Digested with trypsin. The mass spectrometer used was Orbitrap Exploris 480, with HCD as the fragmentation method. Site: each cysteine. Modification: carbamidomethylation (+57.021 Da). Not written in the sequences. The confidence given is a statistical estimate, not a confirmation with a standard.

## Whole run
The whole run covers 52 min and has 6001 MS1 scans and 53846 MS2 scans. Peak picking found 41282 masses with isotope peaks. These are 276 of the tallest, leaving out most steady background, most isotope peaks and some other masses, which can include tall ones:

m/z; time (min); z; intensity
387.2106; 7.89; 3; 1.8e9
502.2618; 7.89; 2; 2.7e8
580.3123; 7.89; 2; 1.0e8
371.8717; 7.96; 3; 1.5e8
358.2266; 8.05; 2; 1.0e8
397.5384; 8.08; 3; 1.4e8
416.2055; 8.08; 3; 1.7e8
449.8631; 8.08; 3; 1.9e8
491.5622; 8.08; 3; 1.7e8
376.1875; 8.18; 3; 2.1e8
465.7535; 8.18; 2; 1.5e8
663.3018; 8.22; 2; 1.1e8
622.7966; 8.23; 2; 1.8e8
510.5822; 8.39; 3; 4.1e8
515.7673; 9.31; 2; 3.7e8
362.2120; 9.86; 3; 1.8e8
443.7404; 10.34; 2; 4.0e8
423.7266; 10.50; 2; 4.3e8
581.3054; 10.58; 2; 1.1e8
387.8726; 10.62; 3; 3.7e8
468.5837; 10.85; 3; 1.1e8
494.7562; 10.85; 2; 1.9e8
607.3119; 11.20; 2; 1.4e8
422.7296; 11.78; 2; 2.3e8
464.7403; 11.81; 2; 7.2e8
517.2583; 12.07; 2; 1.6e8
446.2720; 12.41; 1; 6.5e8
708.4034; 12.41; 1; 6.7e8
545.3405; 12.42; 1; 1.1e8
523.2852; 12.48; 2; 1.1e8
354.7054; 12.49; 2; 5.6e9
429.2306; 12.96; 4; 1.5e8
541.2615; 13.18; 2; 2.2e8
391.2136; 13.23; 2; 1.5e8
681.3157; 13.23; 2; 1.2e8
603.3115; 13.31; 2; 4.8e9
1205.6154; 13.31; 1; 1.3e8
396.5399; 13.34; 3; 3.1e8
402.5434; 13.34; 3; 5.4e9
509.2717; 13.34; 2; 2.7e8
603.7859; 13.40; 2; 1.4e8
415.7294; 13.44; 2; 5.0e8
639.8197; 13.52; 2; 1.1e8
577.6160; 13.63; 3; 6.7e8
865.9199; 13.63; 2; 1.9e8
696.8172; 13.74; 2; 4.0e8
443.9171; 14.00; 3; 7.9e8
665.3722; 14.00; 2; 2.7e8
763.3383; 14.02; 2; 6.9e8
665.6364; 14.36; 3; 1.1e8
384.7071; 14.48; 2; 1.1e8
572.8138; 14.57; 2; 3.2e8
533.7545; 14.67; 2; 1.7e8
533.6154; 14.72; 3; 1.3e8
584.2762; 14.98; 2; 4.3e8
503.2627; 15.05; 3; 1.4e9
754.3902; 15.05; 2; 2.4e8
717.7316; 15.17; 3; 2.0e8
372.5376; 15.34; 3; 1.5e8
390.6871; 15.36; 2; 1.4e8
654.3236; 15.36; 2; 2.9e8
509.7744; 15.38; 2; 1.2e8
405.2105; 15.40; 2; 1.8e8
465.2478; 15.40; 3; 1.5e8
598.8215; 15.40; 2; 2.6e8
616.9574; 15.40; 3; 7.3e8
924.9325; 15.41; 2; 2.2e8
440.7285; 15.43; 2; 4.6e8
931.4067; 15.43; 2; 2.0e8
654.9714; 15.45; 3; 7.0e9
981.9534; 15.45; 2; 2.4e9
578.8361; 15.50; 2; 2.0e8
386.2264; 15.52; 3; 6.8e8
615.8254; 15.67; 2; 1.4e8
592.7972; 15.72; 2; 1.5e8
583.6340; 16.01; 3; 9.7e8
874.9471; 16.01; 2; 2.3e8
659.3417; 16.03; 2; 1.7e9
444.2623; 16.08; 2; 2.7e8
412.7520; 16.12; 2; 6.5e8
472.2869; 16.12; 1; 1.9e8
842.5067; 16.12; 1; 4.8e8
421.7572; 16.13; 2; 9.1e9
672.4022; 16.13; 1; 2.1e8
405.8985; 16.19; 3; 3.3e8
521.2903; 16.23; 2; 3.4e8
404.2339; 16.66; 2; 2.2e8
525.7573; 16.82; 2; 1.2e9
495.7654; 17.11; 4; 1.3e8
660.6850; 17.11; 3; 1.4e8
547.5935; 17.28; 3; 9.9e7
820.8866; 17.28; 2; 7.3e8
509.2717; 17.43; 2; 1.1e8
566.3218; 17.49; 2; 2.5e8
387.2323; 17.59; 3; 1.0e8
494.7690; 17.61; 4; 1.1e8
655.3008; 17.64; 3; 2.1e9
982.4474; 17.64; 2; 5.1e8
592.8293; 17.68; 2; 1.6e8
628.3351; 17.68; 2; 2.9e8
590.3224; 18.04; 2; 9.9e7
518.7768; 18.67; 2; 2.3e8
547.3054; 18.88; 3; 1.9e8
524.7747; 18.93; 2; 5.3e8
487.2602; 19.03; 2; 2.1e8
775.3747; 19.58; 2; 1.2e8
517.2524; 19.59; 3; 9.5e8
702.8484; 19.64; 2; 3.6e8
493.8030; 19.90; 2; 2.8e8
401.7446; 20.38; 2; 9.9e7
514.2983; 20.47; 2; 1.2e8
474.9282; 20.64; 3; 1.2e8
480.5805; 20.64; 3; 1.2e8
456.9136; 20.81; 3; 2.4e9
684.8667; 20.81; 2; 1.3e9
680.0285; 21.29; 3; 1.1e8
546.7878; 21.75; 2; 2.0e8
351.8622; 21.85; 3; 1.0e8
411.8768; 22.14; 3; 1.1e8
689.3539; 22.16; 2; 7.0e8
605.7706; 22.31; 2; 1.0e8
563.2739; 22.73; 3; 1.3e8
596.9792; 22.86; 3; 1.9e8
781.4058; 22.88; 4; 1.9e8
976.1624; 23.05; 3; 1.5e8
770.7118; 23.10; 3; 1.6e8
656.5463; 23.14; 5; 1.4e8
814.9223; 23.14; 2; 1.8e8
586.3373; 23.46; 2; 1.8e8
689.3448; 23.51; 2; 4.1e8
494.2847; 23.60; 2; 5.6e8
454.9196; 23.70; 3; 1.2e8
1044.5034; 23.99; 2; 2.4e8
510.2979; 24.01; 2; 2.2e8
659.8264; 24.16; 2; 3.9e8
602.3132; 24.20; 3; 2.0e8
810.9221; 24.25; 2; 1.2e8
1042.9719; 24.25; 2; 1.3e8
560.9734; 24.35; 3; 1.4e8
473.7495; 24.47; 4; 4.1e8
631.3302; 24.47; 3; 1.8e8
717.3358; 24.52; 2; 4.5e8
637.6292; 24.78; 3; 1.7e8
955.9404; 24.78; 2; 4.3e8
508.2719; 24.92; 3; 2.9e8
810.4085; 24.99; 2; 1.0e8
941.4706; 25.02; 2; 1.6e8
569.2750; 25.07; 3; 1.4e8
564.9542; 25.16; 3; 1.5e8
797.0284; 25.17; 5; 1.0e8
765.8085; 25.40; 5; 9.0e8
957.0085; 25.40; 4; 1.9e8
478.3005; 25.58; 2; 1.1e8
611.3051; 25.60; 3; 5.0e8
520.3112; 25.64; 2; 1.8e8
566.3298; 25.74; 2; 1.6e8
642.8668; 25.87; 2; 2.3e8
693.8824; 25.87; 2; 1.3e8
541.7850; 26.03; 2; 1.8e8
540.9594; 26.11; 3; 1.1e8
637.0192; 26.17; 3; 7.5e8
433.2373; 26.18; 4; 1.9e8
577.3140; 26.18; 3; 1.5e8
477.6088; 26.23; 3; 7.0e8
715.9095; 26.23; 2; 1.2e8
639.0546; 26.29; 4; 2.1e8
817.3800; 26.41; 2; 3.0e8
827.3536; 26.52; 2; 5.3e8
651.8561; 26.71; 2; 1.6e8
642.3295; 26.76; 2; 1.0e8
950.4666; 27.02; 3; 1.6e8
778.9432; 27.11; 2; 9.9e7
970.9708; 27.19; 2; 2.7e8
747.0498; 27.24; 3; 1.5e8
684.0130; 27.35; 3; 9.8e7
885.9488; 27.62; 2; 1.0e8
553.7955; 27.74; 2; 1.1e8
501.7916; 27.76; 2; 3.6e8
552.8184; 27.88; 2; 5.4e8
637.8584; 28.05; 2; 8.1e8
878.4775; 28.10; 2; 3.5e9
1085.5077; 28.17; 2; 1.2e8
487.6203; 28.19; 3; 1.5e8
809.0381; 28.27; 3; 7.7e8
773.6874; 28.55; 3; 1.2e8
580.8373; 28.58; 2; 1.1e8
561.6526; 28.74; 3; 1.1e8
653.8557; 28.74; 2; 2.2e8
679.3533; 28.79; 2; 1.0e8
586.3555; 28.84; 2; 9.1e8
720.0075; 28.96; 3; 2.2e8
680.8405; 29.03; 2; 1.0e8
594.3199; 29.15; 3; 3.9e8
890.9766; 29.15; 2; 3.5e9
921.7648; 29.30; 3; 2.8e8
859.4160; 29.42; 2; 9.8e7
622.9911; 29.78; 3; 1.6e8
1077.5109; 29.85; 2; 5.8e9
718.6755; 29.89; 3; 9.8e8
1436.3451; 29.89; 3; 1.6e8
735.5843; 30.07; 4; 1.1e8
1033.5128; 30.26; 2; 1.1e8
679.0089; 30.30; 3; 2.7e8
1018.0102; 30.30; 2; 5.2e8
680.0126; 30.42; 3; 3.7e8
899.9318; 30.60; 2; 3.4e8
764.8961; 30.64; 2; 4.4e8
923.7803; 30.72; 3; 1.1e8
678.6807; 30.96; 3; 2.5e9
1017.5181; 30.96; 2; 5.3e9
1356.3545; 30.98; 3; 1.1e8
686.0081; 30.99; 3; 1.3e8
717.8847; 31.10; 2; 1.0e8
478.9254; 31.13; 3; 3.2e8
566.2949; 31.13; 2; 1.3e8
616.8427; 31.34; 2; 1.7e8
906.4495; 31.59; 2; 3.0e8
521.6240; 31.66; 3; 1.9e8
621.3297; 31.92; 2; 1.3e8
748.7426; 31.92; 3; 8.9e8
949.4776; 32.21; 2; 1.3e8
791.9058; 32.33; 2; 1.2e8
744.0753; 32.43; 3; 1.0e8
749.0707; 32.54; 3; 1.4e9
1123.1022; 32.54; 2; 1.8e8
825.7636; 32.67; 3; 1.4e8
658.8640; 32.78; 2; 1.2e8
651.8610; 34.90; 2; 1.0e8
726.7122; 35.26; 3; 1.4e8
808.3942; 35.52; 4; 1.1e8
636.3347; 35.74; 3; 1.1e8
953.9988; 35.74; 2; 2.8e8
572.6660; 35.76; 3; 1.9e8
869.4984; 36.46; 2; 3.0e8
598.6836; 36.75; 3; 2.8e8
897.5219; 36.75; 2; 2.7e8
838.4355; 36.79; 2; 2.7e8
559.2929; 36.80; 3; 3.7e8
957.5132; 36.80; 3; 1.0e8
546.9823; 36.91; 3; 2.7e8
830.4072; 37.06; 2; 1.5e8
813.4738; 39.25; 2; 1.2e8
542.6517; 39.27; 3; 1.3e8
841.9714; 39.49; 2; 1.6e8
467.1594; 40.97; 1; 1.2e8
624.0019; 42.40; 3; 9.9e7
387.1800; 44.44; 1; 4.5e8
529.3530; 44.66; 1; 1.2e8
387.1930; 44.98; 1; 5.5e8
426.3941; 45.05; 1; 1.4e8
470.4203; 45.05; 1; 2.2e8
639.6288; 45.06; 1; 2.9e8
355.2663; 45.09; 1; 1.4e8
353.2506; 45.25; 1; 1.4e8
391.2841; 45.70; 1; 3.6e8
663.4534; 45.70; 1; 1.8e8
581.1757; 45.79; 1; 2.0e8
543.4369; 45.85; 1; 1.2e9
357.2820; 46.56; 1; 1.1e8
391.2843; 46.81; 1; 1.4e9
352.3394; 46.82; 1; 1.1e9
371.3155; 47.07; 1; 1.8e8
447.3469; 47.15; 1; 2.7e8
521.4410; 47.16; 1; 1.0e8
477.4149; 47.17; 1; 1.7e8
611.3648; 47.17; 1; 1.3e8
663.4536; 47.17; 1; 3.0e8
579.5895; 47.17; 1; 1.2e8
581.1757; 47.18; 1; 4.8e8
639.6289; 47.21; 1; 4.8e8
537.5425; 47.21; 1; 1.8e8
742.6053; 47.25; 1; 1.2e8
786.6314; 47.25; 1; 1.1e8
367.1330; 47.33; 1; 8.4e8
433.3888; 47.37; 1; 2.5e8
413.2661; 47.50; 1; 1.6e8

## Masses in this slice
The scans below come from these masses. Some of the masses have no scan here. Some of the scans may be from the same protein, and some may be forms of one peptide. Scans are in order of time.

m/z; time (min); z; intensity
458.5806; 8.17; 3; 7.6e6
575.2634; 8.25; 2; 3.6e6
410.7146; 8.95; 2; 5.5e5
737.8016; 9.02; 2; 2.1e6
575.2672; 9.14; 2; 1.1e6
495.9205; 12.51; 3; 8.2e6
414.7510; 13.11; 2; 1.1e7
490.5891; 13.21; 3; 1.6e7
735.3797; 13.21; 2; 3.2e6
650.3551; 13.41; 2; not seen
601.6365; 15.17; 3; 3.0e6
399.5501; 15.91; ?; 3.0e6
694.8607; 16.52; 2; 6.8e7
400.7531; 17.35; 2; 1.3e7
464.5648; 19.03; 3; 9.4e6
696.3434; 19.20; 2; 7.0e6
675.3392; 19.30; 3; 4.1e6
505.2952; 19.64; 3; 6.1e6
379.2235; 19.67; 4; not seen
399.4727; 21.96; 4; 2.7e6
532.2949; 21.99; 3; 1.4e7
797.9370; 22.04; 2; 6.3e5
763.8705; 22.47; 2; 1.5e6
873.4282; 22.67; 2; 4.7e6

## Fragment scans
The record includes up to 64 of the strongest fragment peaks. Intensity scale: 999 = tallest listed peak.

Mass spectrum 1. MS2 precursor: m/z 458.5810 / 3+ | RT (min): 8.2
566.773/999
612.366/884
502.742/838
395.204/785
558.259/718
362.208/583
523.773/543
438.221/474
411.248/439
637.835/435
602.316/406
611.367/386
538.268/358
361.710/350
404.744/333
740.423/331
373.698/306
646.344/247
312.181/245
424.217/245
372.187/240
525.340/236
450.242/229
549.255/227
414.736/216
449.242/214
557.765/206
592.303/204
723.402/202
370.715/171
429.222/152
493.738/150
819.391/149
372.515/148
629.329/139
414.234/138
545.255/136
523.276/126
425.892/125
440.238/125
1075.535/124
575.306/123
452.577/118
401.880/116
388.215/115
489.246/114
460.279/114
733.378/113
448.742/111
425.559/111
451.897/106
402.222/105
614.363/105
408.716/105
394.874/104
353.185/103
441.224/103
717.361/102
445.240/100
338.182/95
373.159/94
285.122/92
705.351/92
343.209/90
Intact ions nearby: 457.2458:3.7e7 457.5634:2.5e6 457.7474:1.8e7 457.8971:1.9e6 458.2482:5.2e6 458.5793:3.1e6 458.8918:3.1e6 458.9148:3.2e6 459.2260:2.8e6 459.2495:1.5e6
Identified fragments:
y12(2+) 637.84
y11(2+) 602.32
y10(2+) 538.27
y6 646.34
y12-NH3(2+) 629.33
y12(3+)+i 425.89
y10 1075.54
y5 575.31
parent-H2O(3+) 452.58
y11(3+) 401.88
y4 460.28
y12(3+) 425.56
y8(2+) 445.24
Assignment: VAKGEDKADIEAK (90%)

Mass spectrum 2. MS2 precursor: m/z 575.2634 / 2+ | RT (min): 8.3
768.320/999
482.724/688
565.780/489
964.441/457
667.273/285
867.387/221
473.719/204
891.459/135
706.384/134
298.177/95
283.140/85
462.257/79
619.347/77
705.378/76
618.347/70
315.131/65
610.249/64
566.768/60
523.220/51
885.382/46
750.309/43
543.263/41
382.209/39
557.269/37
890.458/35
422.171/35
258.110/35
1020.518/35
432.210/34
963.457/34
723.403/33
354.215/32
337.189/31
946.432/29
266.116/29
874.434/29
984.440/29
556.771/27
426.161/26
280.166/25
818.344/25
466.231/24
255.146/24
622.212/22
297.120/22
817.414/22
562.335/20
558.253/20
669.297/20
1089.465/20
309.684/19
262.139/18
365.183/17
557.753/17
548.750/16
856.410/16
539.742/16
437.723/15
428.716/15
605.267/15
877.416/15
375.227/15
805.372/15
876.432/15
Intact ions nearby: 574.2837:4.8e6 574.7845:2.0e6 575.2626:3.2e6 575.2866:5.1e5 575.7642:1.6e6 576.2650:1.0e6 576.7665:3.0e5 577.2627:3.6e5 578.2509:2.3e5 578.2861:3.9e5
Identified fragments:
y7 768.32
y9(2+) 482.72
y9 964.44
y6 667.27
y8 867.39
y9-H2O(2+) 473.72
PVT internal 298.18
b3 283.14
y5 610.25
y4 523.22
y7-H2O 750.31
b4 382.21
y3 422.17
a4 354.22
y9-H2O 946.43
b3-NH3 266.12
PVT-H2O internal 280.17
b5-NH3 466.23
a3 255.15
y2 262.14
b4-NH3 365.18
y10(2+) 539.74
Assignment: ANPVTGSTCDK (99%)
Another precursor seems to contribute: QEGQSGVSEVK (2+), giving b2 258.11, b3 315.13, y3 375.23, y4 462.26, y6 618.35, y7 705.38, y9 890.46

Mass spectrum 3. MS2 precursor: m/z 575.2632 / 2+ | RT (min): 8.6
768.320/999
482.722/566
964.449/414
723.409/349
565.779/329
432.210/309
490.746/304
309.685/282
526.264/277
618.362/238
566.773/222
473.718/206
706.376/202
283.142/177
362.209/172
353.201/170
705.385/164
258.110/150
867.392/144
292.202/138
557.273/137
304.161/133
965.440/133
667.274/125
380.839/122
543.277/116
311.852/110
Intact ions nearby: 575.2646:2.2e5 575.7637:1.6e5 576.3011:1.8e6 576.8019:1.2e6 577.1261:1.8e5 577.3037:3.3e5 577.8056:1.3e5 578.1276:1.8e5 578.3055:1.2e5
The same precursor as scan 2 and at about the same time. Recurring here: scan 2's b3, y6, y7, y8, y9 and y9(2+).
Identified fragments:
y7 768.32
y9(2+) 482.72
y9 964.45
y9-H2O(2+) 473.72
b3 283.14
y8 867.39
y6 667.27
PVTGST internal 543.28
Assignment: ANPVTGSTCDK (90%)

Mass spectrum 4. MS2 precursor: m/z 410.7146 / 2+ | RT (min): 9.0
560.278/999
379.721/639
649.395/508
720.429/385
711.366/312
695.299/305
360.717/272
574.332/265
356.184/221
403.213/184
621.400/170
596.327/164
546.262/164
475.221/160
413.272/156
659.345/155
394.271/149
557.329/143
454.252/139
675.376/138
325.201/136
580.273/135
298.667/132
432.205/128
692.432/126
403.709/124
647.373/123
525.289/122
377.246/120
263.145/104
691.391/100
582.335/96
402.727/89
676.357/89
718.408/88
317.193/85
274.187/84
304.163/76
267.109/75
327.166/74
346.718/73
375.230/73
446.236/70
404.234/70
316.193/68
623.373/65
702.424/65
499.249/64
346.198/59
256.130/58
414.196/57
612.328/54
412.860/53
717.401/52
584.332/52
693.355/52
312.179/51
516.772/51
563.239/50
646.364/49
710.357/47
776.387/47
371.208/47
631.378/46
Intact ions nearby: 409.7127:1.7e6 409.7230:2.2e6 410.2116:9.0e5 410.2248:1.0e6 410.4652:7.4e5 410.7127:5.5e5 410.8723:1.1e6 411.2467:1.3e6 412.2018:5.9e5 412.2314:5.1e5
Identified fragments: none made
Assignment: no reliable match

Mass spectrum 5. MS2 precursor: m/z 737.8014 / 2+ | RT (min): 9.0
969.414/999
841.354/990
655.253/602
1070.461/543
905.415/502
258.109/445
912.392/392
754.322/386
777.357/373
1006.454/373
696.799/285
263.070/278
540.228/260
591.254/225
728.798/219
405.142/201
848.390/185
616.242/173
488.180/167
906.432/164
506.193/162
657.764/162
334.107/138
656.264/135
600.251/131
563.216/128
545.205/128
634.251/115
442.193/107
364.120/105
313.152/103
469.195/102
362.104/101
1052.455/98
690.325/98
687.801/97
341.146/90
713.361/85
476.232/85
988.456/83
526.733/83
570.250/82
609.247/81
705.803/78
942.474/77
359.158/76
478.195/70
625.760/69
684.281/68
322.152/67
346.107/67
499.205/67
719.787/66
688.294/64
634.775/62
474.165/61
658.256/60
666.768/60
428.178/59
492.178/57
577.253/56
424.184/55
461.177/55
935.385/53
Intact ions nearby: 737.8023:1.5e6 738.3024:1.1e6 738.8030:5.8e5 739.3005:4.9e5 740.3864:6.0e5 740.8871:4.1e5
Identified fragments:
y9 969.41
y7 841.35
y5 655.25
y10 1070.46
b3 258.11
y8 912.39
y6 754.32
DM(ox) internal 263.07
y4 540.23
parent-H2O(2+) 728.80
b4 405.14
b7-H2O 616.24
b5-H2O 488.18
b5 506.19
y12-H2O(2+) 657.76
ADM(ox) internal 334.11
y11-H2O(2+) 600.25
b6 563.22
b6-H2O 545.21
b7 634.25
b5-CH4SO 442.19
DM(ox)T internal 364.12
y3 469.20
y10-H2O 1052.46
b4-CH4SO 341.15
y10-H2O(2+) 526.73
b7-CH4SO 570.25
y11(2+) 609.25
parent-CH4SO(2+) 705.80
a5 478.20
DM(ox)T-H2O internal 346.11
y12-NH3(2+) 658.26
y12(2+) 666.77
y11-CH4SO(2+) 577.25
b10 935.39
Assignment: AADM(ox)TGASVDAM(diox)MR (45%); alternatively AADM(ox)TGASVDAMM(diox)R (40%)
Too few site-determining ions to place the modification firmly.

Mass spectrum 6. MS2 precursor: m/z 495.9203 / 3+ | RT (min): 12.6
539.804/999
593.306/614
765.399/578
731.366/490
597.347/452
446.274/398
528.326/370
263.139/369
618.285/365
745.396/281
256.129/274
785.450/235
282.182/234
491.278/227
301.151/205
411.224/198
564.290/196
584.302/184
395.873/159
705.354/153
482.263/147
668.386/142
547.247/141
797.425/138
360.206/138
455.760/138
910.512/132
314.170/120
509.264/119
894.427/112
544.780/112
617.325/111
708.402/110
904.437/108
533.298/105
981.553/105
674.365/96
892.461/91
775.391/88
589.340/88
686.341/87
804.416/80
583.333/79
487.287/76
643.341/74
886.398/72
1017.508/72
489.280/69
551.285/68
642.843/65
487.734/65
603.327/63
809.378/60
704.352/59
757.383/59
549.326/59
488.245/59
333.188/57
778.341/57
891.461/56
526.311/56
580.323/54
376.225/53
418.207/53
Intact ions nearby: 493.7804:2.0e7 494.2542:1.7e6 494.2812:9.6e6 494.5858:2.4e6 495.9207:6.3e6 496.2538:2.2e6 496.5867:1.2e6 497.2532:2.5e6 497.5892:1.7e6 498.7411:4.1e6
Identified fragments:
y10(2+) 593.31
b3 301.15
y10-H2O(2+) 584.30
y10(3+) 395.87
y8(2+) 509.26
y9(2+) 544.78
y7 904.44
y6 775.39
y11(2+)+i 643.34
y8 1017.51
y11(2+) 642.84
y5 704.35
y4-H2O 526.31
Assignment: SNVPALEACP(ox)QKR (35%)

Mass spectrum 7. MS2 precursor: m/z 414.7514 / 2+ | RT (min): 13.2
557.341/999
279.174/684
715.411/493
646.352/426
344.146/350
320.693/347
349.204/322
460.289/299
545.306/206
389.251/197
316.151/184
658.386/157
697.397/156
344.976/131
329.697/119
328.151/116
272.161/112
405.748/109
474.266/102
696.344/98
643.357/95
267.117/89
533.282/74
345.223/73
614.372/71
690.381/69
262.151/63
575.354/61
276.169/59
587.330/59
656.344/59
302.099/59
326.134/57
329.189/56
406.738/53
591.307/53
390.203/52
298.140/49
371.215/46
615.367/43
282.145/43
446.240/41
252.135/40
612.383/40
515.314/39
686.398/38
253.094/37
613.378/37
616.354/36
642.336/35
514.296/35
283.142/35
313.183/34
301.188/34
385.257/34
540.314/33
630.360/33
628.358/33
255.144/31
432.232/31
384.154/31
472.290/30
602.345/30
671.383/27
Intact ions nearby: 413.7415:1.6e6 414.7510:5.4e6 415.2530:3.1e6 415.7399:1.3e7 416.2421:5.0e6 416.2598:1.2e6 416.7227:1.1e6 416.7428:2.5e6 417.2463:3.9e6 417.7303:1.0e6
Identified fragments:
y5 557.34
y5(2+) 279.17
y7 715.41
y6-H2O(2+) 320.69
y7-H2O(2+) 349.20
y4 460.29
y3 389.25
y6 658.39
y7-H2O 697.40
y6(2+) 329.70
b3 272.16
parent-H2O(2+) 405.75
y2 276.17
y5-NH3 540.31
Assignment: IGTPAITR (99%)

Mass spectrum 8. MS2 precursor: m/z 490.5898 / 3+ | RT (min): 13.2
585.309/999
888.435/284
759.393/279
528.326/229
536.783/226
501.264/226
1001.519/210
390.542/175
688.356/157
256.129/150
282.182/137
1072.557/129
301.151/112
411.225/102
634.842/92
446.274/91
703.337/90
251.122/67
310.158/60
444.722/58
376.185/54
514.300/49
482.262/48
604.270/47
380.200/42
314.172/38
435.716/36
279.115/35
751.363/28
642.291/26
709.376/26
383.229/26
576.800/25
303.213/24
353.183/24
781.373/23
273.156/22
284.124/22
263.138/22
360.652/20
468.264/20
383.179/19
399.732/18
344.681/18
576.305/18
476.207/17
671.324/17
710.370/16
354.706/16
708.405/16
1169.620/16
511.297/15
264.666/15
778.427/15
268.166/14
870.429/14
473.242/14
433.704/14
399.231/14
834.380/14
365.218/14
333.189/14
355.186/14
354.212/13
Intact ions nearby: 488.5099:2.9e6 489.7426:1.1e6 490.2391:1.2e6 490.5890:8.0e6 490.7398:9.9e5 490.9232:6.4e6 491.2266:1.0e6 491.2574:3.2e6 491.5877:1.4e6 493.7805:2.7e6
Identified fragments:
y10(2+) 585.31
y7 888.44
y6 759.39
y4 528.33
y9(2+) 536.78
y8(2+) 501.26
y8 1001.52
y10(3+) 390.54
y5 688.36
PAL internal 282.18
y9 1072.56
b3 301.15
PALE internal 411.23
y11(2+) 634.84
y7(2+) 444.72
PALEA internal 482.26
y6(2+) 380.20
ALE internal 314.17
y7-H2O(2+) 435.72
PALEAC internal 642.29
y10-NH3(2+) 576.80
y2 303.21
a3 273.16
b3-NH3 284.12
y5(2+) 344.68
y10-H2O(2+) 576.31
y5-NH3 671.32
y10 1169.62
y4-NH3 511.30
y4(2+) 264.67
VPA internal 268.17
y7-H2O 870.43
PQK internal 354.21
Assignment: SNVPALEACPQKR (99%)

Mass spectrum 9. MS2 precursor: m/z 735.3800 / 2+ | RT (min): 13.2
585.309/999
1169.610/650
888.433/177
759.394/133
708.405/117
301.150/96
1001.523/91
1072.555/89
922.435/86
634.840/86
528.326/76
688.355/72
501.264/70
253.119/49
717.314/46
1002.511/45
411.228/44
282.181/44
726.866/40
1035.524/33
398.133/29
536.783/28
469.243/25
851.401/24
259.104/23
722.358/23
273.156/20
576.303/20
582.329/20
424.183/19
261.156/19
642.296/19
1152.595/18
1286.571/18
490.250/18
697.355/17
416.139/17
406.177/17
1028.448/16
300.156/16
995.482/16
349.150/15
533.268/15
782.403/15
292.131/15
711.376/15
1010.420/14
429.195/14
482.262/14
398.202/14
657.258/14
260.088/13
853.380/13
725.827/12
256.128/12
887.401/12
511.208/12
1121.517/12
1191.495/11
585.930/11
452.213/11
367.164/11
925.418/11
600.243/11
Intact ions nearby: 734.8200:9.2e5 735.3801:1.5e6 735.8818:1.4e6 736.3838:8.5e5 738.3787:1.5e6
The same neutral mass as scan 8, in a different charge state and at about the same time. Recurring here: that scan's y7, y8, y8(2+), y9, y9(2+), y10, y10(2+) and y11(2+).
Identified fragments:
y10(2+) 585.31
y10 1169.61
y7 888.43
y6 759.39
b3 301.15
y8 1001.52
y9 1072.56
y11(2+) 634.84
y4 528.33
y5 688.36
y8(2+) 501.26
PAL internal 282.18
parent-NH3(2+) 726.87
y9(2+) 536.78
b5 469.24
a3 273.16
y10-H2O(2+) 576.30
b6 582.33
PALEAC internal 642.30
y10-NH3 1152.60
b8 782.40
b7 711.38
PALEA internal 482.26
b4 398.20
b5-NH3 452.21
b9-NH3 925.42
Assignment: SNVPALEACPQKR (99%)

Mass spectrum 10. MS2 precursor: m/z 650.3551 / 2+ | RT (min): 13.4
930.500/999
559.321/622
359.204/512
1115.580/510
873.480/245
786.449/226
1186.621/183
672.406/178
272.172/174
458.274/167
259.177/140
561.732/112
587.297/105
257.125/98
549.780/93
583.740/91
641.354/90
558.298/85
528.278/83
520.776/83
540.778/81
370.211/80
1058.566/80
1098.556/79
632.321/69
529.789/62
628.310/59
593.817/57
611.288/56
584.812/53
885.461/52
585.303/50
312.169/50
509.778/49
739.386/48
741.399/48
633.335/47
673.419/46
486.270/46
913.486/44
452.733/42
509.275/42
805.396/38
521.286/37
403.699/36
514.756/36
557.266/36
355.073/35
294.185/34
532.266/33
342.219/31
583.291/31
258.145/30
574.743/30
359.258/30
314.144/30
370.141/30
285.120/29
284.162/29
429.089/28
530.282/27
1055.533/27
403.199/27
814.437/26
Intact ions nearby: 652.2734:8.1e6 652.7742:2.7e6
Identified fragments:
y9 930.50
y5 559.32
y3 359.20
y11 1115.58
y8 873.48
y7 786.45
y12 1186.62
y6 672.41
y2 272.17
y4 458.27
AGQ internal 257.13
y11-NH3(2+) 549.78
parent-H2O(2+) 641.35
y11(2+) 558.30
y10-H2O(2+) 520.78
b4 370.21
y10 1058.57
y11-NH3 1098.56
y10(2+) 529.79
b7 628.31
y12(2+) 593.82
b7-NH3 611.29
y12-H2O(2+) 584.81
y12-NH3(2+) 585.30
b8 741.40
y9-NH3 913.49
AGQG internal 314.14
VSP internal 284.16
Assignment: IAGQGSNITVSPR (99%)

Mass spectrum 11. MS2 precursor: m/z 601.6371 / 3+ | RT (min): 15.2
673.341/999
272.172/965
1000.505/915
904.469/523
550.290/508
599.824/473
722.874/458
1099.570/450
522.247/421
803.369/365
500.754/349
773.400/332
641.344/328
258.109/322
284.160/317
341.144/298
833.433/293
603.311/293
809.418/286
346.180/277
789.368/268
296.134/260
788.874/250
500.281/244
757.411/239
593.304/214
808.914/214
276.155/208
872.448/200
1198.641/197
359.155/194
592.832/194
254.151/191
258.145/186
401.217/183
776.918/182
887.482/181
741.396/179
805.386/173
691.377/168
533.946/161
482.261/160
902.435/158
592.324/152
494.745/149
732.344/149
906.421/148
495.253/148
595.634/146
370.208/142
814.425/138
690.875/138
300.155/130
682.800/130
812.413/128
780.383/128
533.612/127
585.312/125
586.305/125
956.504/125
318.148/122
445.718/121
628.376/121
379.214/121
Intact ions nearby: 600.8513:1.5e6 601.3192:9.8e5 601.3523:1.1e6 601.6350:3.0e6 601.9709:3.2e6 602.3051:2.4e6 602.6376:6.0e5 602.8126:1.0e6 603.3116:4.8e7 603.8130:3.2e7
Identified fragments:
y12(2+) 673.34
y2 272.17
y9 1000.51
y10(2+) 550.29
y11(2+) 599.82
y13(2+) 722.87
y10 1099.57
y9(2+) 500.75
y14(2+) 773.40
y12-CH4SO(2+) 641.34
b3 258.11
b4-H2O 341.14
y15(2+)+i 809.42
VM(ox)V internal 346.18
y4 500.28
y6 757.41
y15(2+) 808.91
y7 872.45
y11 1198.64
b4 359.16
EK internal 258.15
y3 401.22
y15-CH4SO(2+) 776.92
y14-CH4SO(2+) 741.40
y13-CH4SO(2+)+i 691.38
parent-H2O(3+) 595.63
y6-H2O(2+) 370.21
y13-CH4SO(2+) 690.88
y5 628.38
y6(2+) 379.21
Assignment: GEATVM(ox)VVGADEKVEPR (99%)

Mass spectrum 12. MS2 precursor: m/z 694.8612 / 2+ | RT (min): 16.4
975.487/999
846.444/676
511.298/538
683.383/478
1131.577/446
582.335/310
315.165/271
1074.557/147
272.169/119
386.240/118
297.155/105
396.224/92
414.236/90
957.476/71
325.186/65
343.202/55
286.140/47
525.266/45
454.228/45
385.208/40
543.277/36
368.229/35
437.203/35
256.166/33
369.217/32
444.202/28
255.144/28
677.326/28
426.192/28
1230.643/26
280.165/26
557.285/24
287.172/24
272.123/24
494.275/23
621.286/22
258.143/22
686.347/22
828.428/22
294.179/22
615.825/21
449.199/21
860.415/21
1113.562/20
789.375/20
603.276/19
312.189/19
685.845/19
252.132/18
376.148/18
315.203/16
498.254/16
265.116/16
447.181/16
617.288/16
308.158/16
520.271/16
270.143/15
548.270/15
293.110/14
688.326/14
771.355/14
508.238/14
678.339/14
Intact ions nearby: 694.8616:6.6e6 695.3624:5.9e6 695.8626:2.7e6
Identified fragments:
y4-H2O 511.30
y11 1131.58
y5-H2O 582.34
GSVA internal 315.17
b10 957.48
y7-NH3(2+) 385.21
b11(2+) 543.28
y11-H2O(2+) 557.29
b2 258.14
parent-NH3(2+) 686.35
b9 860.42
y11-H2O 1113.56
b8 789.38
b6 603.28
parent-H2O(2+) 685.85
b8-H2O 771.36
Assignment: (ac)-SKNSSGSVAPKER (45%); alternatively SK(ac)NSSGSVAPKER (5%)
Too few site-determining ions to place the modification firmly.

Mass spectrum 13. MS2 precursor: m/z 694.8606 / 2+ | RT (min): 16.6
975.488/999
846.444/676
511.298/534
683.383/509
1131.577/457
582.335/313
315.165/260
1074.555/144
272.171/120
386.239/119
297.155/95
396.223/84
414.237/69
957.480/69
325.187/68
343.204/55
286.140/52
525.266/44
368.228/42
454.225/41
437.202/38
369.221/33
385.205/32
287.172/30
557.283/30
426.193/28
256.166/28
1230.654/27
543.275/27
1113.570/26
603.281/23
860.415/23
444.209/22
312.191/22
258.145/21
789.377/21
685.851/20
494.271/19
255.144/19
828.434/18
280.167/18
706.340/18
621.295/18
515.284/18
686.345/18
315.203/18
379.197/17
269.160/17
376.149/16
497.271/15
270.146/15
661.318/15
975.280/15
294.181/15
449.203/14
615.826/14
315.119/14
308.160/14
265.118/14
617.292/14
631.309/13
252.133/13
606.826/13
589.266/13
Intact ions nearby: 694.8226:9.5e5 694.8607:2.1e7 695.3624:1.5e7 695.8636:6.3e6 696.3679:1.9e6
Identified fragments:
y4-H2O 511.30
y11 1131.58
y5-H2O 582.34
GSVA internal 315.17
b10 957.48
y11-H2O(2+) 557.28
y11-H2O 1113.57
b6 603.28
b9 860.42
b2 258.15
b8 789.38
parent-H2O(2+) 685.85
parent-NH3(2+) 686.35
Assignment: (ac)-SKNSSGSVAPKER (45%); alternatively SK(ac)NSSGSVAPKER (5%)
Too few site-determining ions to place the modification firmly.

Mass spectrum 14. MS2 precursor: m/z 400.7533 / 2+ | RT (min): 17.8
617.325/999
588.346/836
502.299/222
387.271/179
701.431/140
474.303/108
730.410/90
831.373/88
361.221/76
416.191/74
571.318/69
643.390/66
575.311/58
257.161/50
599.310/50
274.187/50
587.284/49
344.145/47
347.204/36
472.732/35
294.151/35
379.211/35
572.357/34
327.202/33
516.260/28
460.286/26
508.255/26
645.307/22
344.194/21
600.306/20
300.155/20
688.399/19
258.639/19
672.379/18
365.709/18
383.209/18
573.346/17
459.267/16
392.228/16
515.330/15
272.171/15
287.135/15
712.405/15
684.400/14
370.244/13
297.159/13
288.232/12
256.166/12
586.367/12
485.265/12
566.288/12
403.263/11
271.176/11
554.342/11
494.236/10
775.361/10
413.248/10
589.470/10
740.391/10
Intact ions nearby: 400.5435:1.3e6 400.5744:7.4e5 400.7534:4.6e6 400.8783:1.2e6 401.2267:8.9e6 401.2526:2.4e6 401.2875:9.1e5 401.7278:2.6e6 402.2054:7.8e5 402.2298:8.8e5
Identified fragments:
y5 588.35
y6 701.43
y4 474.30
y3 361.22
y5-NH3 571.32
y2-NH3 257.16
y2 274.19
b3 327.20
y3-NH3 344.19
y6-NH3 684.40
Assignment: VINLSVR (99%)
Another precursor seems to contribute: ALDDLVR (2+), giving b3 300.16, y3 387.27, y4 502.30, y5 617.33, y6 730.41

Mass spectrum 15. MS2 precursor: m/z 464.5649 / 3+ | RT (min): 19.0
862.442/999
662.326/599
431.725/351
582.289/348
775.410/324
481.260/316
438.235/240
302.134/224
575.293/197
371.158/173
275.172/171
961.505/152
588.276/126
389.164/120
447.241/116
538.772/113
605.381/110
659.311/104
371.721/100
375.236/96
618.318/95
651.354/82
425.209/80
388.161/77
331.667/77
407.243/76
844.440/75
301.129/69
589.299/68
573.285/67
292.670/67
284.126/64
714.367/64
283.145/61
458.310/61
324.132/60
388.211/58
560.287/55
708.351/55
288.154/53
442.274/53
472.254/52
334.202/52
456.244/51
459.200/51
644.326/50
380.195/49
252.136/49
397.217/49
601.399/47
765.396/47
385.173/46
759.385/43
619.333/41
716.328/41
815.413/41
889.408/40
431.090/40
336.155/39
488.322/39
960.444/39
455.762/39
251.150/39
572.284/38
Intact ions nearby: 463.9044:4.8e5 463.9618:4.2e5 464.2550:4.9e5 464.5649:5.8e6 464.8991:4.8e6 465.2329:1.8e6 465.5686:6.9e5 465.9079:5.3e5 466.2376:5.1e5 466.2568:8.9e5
Identified fragments:
y8 862.44
y6 662.33
y8(2+) 431.73
y11(2+) 582.29
y7 775.41
y9(2+) 481.26
y4 438.24
SDV internal 302.13
y5 575.29
y3 275.17
y9 961.51
SDVS internal 389.16
y10(2+) 538.77
SHY internal 388.16
y6(2+) 331.67
y8-H2O 844.44
HY internal 301.13
y11-H2O(2+) 573.29
SDV-H2O internal 284.13
y7(2+) 388.21
y5(2+) 288.15
y9-H2O(2+) 472.25
SHYA internal 459.20
Assignment: DLSDVSLSHYAGK (99%)

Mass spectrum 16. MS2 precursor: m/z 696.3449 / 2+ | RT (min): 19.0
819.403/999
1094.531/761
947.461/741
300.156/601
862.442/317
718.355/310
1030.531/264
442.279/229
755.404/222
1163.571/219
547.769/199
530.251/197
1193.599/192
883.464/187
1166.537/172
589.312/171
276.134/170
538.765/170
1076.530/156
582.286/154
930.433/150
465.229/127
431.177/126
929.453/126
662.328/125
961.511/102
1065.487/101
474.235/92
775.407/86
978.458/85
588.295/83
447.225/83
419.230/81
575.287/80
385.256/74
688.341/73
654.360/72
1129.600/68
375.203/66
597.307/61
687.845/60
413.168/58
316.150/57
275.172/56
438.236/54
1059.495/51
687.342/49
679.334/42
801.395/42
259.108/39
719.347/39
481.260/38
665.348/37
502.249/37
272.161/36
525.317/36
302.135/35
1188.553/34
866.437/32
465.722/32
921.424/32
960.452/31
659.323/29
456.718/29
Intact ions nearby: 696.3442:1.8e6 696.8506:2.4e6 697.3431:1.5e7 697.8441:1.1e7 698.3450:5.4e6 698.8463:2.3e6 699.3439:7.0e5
Same neutral mass as scan 15, at another charge and at about the same time. The peaks in common include scan 15's y5, y6, y7, y8, y9, y9(2+), y10(2+) and y11(2+).
Identified fragments:
y8 862.44
y11 1163.57
b5 530.25
y10(2+) 538.77
y10 1076.53
y11(2+) 582.29
b4 431.18
y6 662.33
y9 961.51
y7 775.41
y5 575.29
parent-H2O(2+)+2i 688.34
parent-H2O(2+)+i 687.85
b4-H2O 413.17
b3 316.15
y3 275.17
y4 438.24
y10-NH3 1059.50
parent-H2O(2+) 687.34
y9(2+) 481.26
a5 502.25
SDV internal 302.14
b11 1188.55
Assignment: DLSDVSLSHYAGK (99%)
Another precursor seems to contribute: AEVFQTEM(ox)GPLR (2+), giving b3 300.16, y3 385.26, y4 442.28, b4 447.23, y5 589.31, y6 718.36, y7 819.40, y8 947.46, y9 1094.53, y10 1193.60

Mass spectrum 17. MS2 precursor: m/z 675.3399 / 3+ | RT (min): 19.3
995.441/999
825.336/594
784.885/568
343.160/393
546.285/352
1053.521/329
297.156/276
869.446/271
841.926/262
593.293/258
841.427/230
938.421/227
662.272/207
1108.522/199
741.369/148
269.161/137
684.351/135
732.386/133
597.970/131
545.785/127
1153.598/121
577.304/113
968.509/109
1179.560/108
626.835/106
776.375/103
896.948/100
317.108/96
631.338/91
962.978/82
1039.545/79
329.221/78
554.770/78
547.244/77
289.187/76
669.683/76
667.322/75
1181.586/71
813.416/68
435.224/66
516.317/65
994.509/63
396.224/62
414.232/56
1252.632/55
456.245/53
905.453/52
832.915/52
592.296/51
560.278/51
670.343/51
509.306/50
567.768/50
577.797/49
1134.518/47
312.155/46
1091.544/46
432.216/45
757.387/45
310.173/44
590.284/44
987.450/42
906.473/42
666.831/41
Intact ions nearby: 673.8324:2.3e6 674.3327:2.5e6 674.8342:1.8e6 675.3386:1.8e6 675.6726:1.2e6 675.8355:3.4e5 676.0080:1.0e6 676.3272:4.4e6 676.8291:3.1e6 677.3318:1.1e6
Identified fragments:
y15(2+) 784.89
b3 343.16
y8 869.45
y16(2+)+i 841.93
y16(2+) 841.43
y14(2+) 741.37
y13(2+) 684.35
y7 732.39
y11 1153.60
y11(2+) 577.30
y9 968.51
y12(2+) 626.84
y15-NH3(2+) 776.38
y17-NH3(2+) 896.95
SND internal 317.11
y6 631.34
y18(2+) 962.98
y10 1039.55
y3 289.19
y8(2+) 435.22
y5 516.32
b4 456.25
y17(2+) 905.45
y16-NH3(2+) 832.92
Assignment: VDQLSNDVNAVHTDVQAAK (99%)
Another precursor seems to contribute: ATALGLYDDEAGR (2+), giving b5 414.23, y5 547.24, y6 662.27, y7 825.34, y8 938.42, y9 995.44, y10 1108.52, y11 1179.56

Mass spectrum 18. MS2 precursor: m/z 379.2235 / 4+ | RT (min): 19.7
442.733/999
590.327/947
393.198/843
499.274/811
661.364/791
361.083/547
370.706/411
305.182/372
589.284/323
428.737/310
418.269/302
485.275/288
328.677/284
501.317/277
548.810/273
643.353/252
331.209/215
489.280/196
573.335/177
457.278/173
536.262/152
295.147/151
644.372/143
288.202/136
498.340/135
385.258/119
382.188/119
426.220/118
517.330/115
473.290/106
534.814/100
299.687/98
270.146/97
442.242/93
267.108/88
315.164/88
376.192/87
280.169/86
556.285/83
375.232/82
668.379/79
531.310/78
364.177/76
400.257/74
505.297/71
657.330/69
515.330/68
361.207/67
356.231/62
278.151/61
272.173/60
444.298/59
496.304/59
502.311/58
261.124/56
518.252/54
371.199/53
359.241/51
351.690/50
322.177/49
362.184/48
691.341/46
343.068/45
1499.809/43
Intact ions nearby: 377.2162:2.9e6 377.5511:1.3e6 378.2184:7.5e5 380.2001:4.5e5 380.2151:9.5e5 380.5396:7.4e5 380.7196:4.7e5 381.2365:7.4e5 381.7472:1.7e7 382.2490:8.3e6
Identified fragments:
b7(2+) 442.73
b6(2+) 393.20
b8(2+) 499.27
y3 305.18
y4 418.27
b5(2+) 328.68
b9(2+) 548.81
y5 517.33
y4-H2O 400.26
parent(3+) 505.30
Assignment: IRRDDEVIVLTGK (99%)

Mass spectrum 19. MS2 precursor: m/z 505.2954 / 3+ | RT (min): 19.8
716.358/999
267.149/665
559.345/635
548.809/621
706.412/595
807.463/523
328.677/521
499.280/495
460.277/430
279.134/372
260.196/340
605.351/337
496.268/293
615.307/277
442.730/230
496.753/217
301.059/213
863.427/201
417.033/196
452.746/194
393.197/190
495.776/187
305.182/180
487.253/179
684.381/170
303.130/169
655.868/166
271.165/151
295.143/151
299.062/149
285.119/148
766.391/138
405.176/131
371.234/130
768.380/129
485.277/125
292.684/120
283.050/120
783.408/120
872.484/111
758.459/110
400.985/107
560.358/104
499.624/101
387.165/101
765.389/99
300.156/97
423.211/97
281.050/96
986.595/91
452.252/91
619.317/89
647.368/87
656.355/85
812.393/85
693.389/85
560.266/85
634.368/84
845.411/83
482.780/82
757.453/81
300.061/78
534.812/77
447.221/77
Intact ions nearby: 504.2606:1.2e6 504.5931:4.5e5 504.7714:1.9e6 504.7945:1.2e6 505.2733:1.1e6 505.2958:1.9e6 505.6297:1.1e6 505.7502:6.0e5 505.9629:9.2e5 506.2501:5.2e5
The same neutral mass as scan 18, at another charge and at about the same time. Shared peaks include scan 18's b5(2+), b6(2+), b7(2+), b8(2+), b9(2+) and y3.
Identified fragments:
b9(2+) 548.81
b5(2+) 328.68
b8(2+) 499.28
b10(2+) 605.35
b7(2+) 442.73
b6(2+) 393.20
y3 305.18
b12(2+) 684.38
b11(2+) 655.87
b4(2+) 271.17
parent-NH3(3+) 499.62
RDD internal 387.17
b11-NH3(2+) 647.37
b5 656.36
Assignment: IRRDDEVIVLTGK (99%)
Another precursor seems to contribute: SNTFVAELK (2+), giving y2 260.20, b3 303.13, y4 460.28, y5 559.35, y6 706.41, y7 807.46

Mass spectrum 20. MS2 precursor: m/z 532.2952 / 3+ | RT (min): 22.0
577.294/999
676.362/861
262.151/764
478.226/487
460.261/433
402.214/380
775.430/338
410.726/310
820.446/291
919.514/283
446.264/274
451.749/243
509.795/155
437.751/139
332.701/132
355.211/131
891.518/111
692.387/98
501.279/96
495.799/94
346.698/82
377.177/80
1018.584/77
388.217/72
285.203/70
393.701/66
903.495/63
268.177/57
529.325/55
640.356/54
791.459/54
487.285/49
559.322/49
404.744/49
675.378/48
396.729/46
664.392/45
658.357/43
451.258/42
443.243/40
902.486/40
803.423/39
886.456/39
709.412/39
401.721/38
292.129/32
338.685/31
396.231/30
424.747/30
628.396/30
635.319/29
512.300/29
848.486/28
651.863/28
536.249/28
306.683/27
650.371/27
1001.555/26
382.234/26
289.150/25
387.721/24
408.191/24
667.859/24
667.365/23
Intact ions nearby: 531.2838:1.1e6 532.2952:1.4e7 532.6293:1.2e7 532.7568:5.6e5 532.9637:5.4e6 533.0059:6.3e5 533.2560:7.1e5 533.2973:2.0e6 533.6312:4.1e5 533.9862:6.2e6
Identified fragments:
y5 577.29
y6 676.36
y2 262.15
y4 478.23
b7(2+) 460.26
b6-NH3(2+) 402.21
y7 775.43
b6(2+) 410.73
b6 820.45
b7 919.51
b7-NH3(2+) 451.75
b8(2+) 509.80
a7 891.52
b5 692.39
b8-NH3(2+) 501.28
b5(2+) 346.70
y3 377.18
b8 1018.58
y7(2+) 388.22
b2 285.20
y8 903.50
b2-NH3 268.18
b4 529.33
a5 664.39
y6-H2O 658.36
b7-H2O(2+) 451.26
y8-H2O(2+) 443.24
b7-NH3 902.49
b6-NH3 803.42
y8-NH3 886.46
b6-H2O(2+) 401.72
YQ internal 292.13
y6(2+) 338.69
PFYQV internal 635.32
b4-NH3 512.30
PFYQ internal 536.25
b8-NH3 1001.56
y5(2+) 289.15
PFY internal 408.19
b11(2+) 667.37
Assignment: KRPFYQVVVTDSR (99%)

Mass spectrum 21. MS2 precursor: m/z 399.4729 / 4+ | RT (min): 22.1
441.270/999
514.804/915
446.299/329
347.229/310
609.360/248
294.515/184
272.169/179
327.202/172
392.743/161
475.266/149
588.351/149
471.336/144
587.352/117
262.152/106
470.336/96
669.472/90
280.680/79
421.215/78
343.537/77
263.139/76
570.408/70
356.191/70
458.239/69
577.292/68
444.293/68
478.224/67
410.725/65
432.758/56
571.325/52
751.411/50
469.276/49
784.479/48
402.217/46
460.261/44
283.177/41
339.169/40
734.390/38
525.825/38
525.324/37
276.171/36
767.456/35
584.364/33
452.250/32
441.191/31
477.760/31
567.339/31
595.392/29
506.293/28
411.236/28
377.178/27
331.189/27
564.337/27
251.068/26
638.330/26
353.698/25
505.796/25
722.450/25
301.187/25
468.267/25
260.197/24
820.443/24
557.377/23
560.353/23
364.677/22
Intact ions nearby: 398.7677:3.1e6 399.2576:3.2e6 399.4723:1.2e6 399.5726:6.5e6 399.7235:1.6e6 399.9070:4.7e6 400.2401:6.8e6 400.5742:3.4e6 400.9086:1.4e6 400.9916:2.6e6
Same neutral mass as scan 20, in a different charge state and at about the same time. Shared peaks include scan 20's b6, b6(2+), b7(2+), y2, y3, y4 and y5.
Identified fragments:
y2 262.15
y5 577.29
y4 478.22
b6(2+) 410.73
b6-NH3(2+) 402.22
b7(2+) 460.26
y8(2+) 452.25
y3 377.18
b6 820.44
Assignment: KRPFYQVVVTDSR (90%)
Another precursor seems to contribute: FKAQIYVLSK (3+), giving b2 276.17, y3 347.23, y4 446.30, b4 475.27, b5 588.35, y5 609.36, b6 751.41

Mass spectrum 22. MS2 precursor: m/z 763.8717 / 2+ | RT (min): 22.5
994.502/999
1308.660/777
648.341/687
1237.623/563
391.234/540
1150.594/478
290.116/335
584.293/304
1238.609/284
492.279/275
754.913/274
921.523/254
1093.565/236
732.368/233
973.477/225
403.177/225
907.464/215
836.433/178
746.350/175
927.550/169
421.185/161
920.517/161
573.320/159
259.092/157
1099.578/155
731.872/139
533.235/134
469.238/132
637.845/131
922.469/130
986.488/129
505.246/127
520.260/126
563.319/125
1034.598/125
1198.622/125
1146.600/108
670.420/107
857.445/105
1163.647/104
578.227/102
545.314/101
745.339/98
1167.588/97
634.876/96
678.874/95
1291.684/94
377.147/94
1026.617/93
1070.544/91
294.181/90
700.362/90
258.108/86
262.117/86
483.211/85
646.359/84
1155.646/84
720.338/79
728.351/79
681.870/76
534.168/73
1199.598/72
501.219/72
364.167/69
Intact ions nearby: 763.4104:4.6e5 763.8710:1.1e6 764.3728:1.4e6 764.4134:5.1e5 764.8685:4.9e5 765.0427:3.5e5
Identified fragments:
y9 994.50
y13 1308.66
y12 1237.62
y3 391.23
y11 1150.59
b3 290.12
y4 492.28
y10 1093.57
y8 907.46
y7 836.43
b6 533.24
a6 505.25
y5 563.32
y5-H2O 545.31
b4 377.15
y2 294.18
a3 262.12
Assignment: SMASGVSACLATPFK (99%)

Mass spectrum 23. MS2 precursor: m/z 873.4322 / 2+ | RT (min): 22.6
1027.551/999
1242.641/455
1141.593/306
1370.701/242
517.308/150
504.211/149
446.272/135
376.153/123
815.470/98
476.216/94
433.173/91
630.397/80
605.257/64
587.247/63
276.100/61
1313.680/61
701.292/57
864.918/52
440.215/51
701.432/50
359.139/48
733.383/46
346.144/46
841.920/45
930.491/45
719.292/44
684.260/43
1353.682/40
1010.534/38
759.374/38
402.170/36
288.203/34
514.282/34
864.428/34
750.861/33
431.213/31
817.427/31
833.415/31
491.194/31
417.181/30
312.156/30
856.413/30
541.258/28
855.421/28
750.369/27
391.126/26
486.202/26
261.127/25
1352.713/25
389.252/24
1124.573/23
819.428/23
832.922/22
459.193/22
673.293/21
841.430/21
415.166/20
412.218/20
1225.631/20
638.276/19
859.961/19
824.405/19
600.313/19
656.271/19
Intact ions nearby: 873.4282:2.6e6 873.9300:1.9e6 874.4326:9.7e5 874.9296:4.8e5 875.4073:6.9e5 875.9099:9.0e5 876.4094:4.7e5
Identified fragments:
y10 1027.55
y12 1242.64
y11 1141.59
y14 1370.70
y5 517.31
b5 504.21
y4 446.27
b3 376.15
y8 815.47
a5 476.22
b4 433.17
y6 630.40
b6 605.26
b6-H2O 587.25
M(ox)GA internal 276.10
y13 1313.68
b7-H2O 701.29
parent-NH3(2+) 864.92
b5-CH4SO 440.22
y7 701.43
y9 930.49
b7 719.29
y14-NH3 1353.68
y10-NH3 1010.53
y15(2+) 759.37
y2 288.20
y10(2+) 514.28
parent-H2O(2+) 864.43
y15-NH3(2+) 750.86
b3-CH4SO 312.16
b6-CH4SO 541.26
y15-H2O(2+) 750.37
b5-H2O 486.20
LM(ox) internal 261.13
y3 389.25
y11-NH3 1124.57
parent-CH4SO(2+) 841.43
b4-H2O 415.17
y12-NH3 1225.63
Assignment: DLM(ox)GATNPDNALAGTLR (90%)

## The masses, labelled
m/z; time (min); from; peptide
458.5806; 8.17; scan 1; VAKGEDKADIEAK
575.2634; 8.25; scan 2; ANPVTGSTCDK
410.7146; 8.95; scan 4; no label
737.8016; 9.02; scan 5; AADM(ox)TGASVDAM(diox)MR (site uncertain)
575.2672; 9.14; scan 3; ANPVTGSTCDK
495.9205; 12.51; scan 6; SNVPALEACP(ox)QKR (only a guess)
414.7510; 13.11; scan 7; IGTPAITR
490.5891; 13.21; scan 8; SNVPALEACPQKR
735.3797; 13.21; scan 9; SNVPALEACPQKR
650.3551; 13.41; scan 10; IAGQGSNITVSPR
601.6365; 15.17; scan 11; GEATVM(ox)VVGADEKVEPR
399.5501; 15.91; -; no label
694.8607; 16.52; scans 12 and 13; (ac)-SKNSSGSVAPKER (only a guess)
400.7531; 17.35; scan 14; VINLSVR
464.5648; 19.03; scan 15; DLSDVSLSHYAGK
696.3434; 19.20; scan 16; DLSDVSLSHYAGK
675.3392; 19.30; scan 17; VDQLSNDVNAVHTDVQAAK
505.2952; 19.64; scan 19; IRRDDEVIVLTGK
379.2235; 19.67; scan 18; IRRDDEVIVLTGK
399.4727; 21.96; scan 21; KRPFYQVVVTDSR
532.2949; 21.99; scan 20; KRPFYQVVVTDSR
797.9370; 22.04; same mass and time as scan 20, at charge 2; KRPFYQVVVTDSR
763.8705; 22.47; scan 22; SMASGVSACLATPFK
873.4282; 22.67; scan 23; DLM(ox)GATNPDNALAGTLR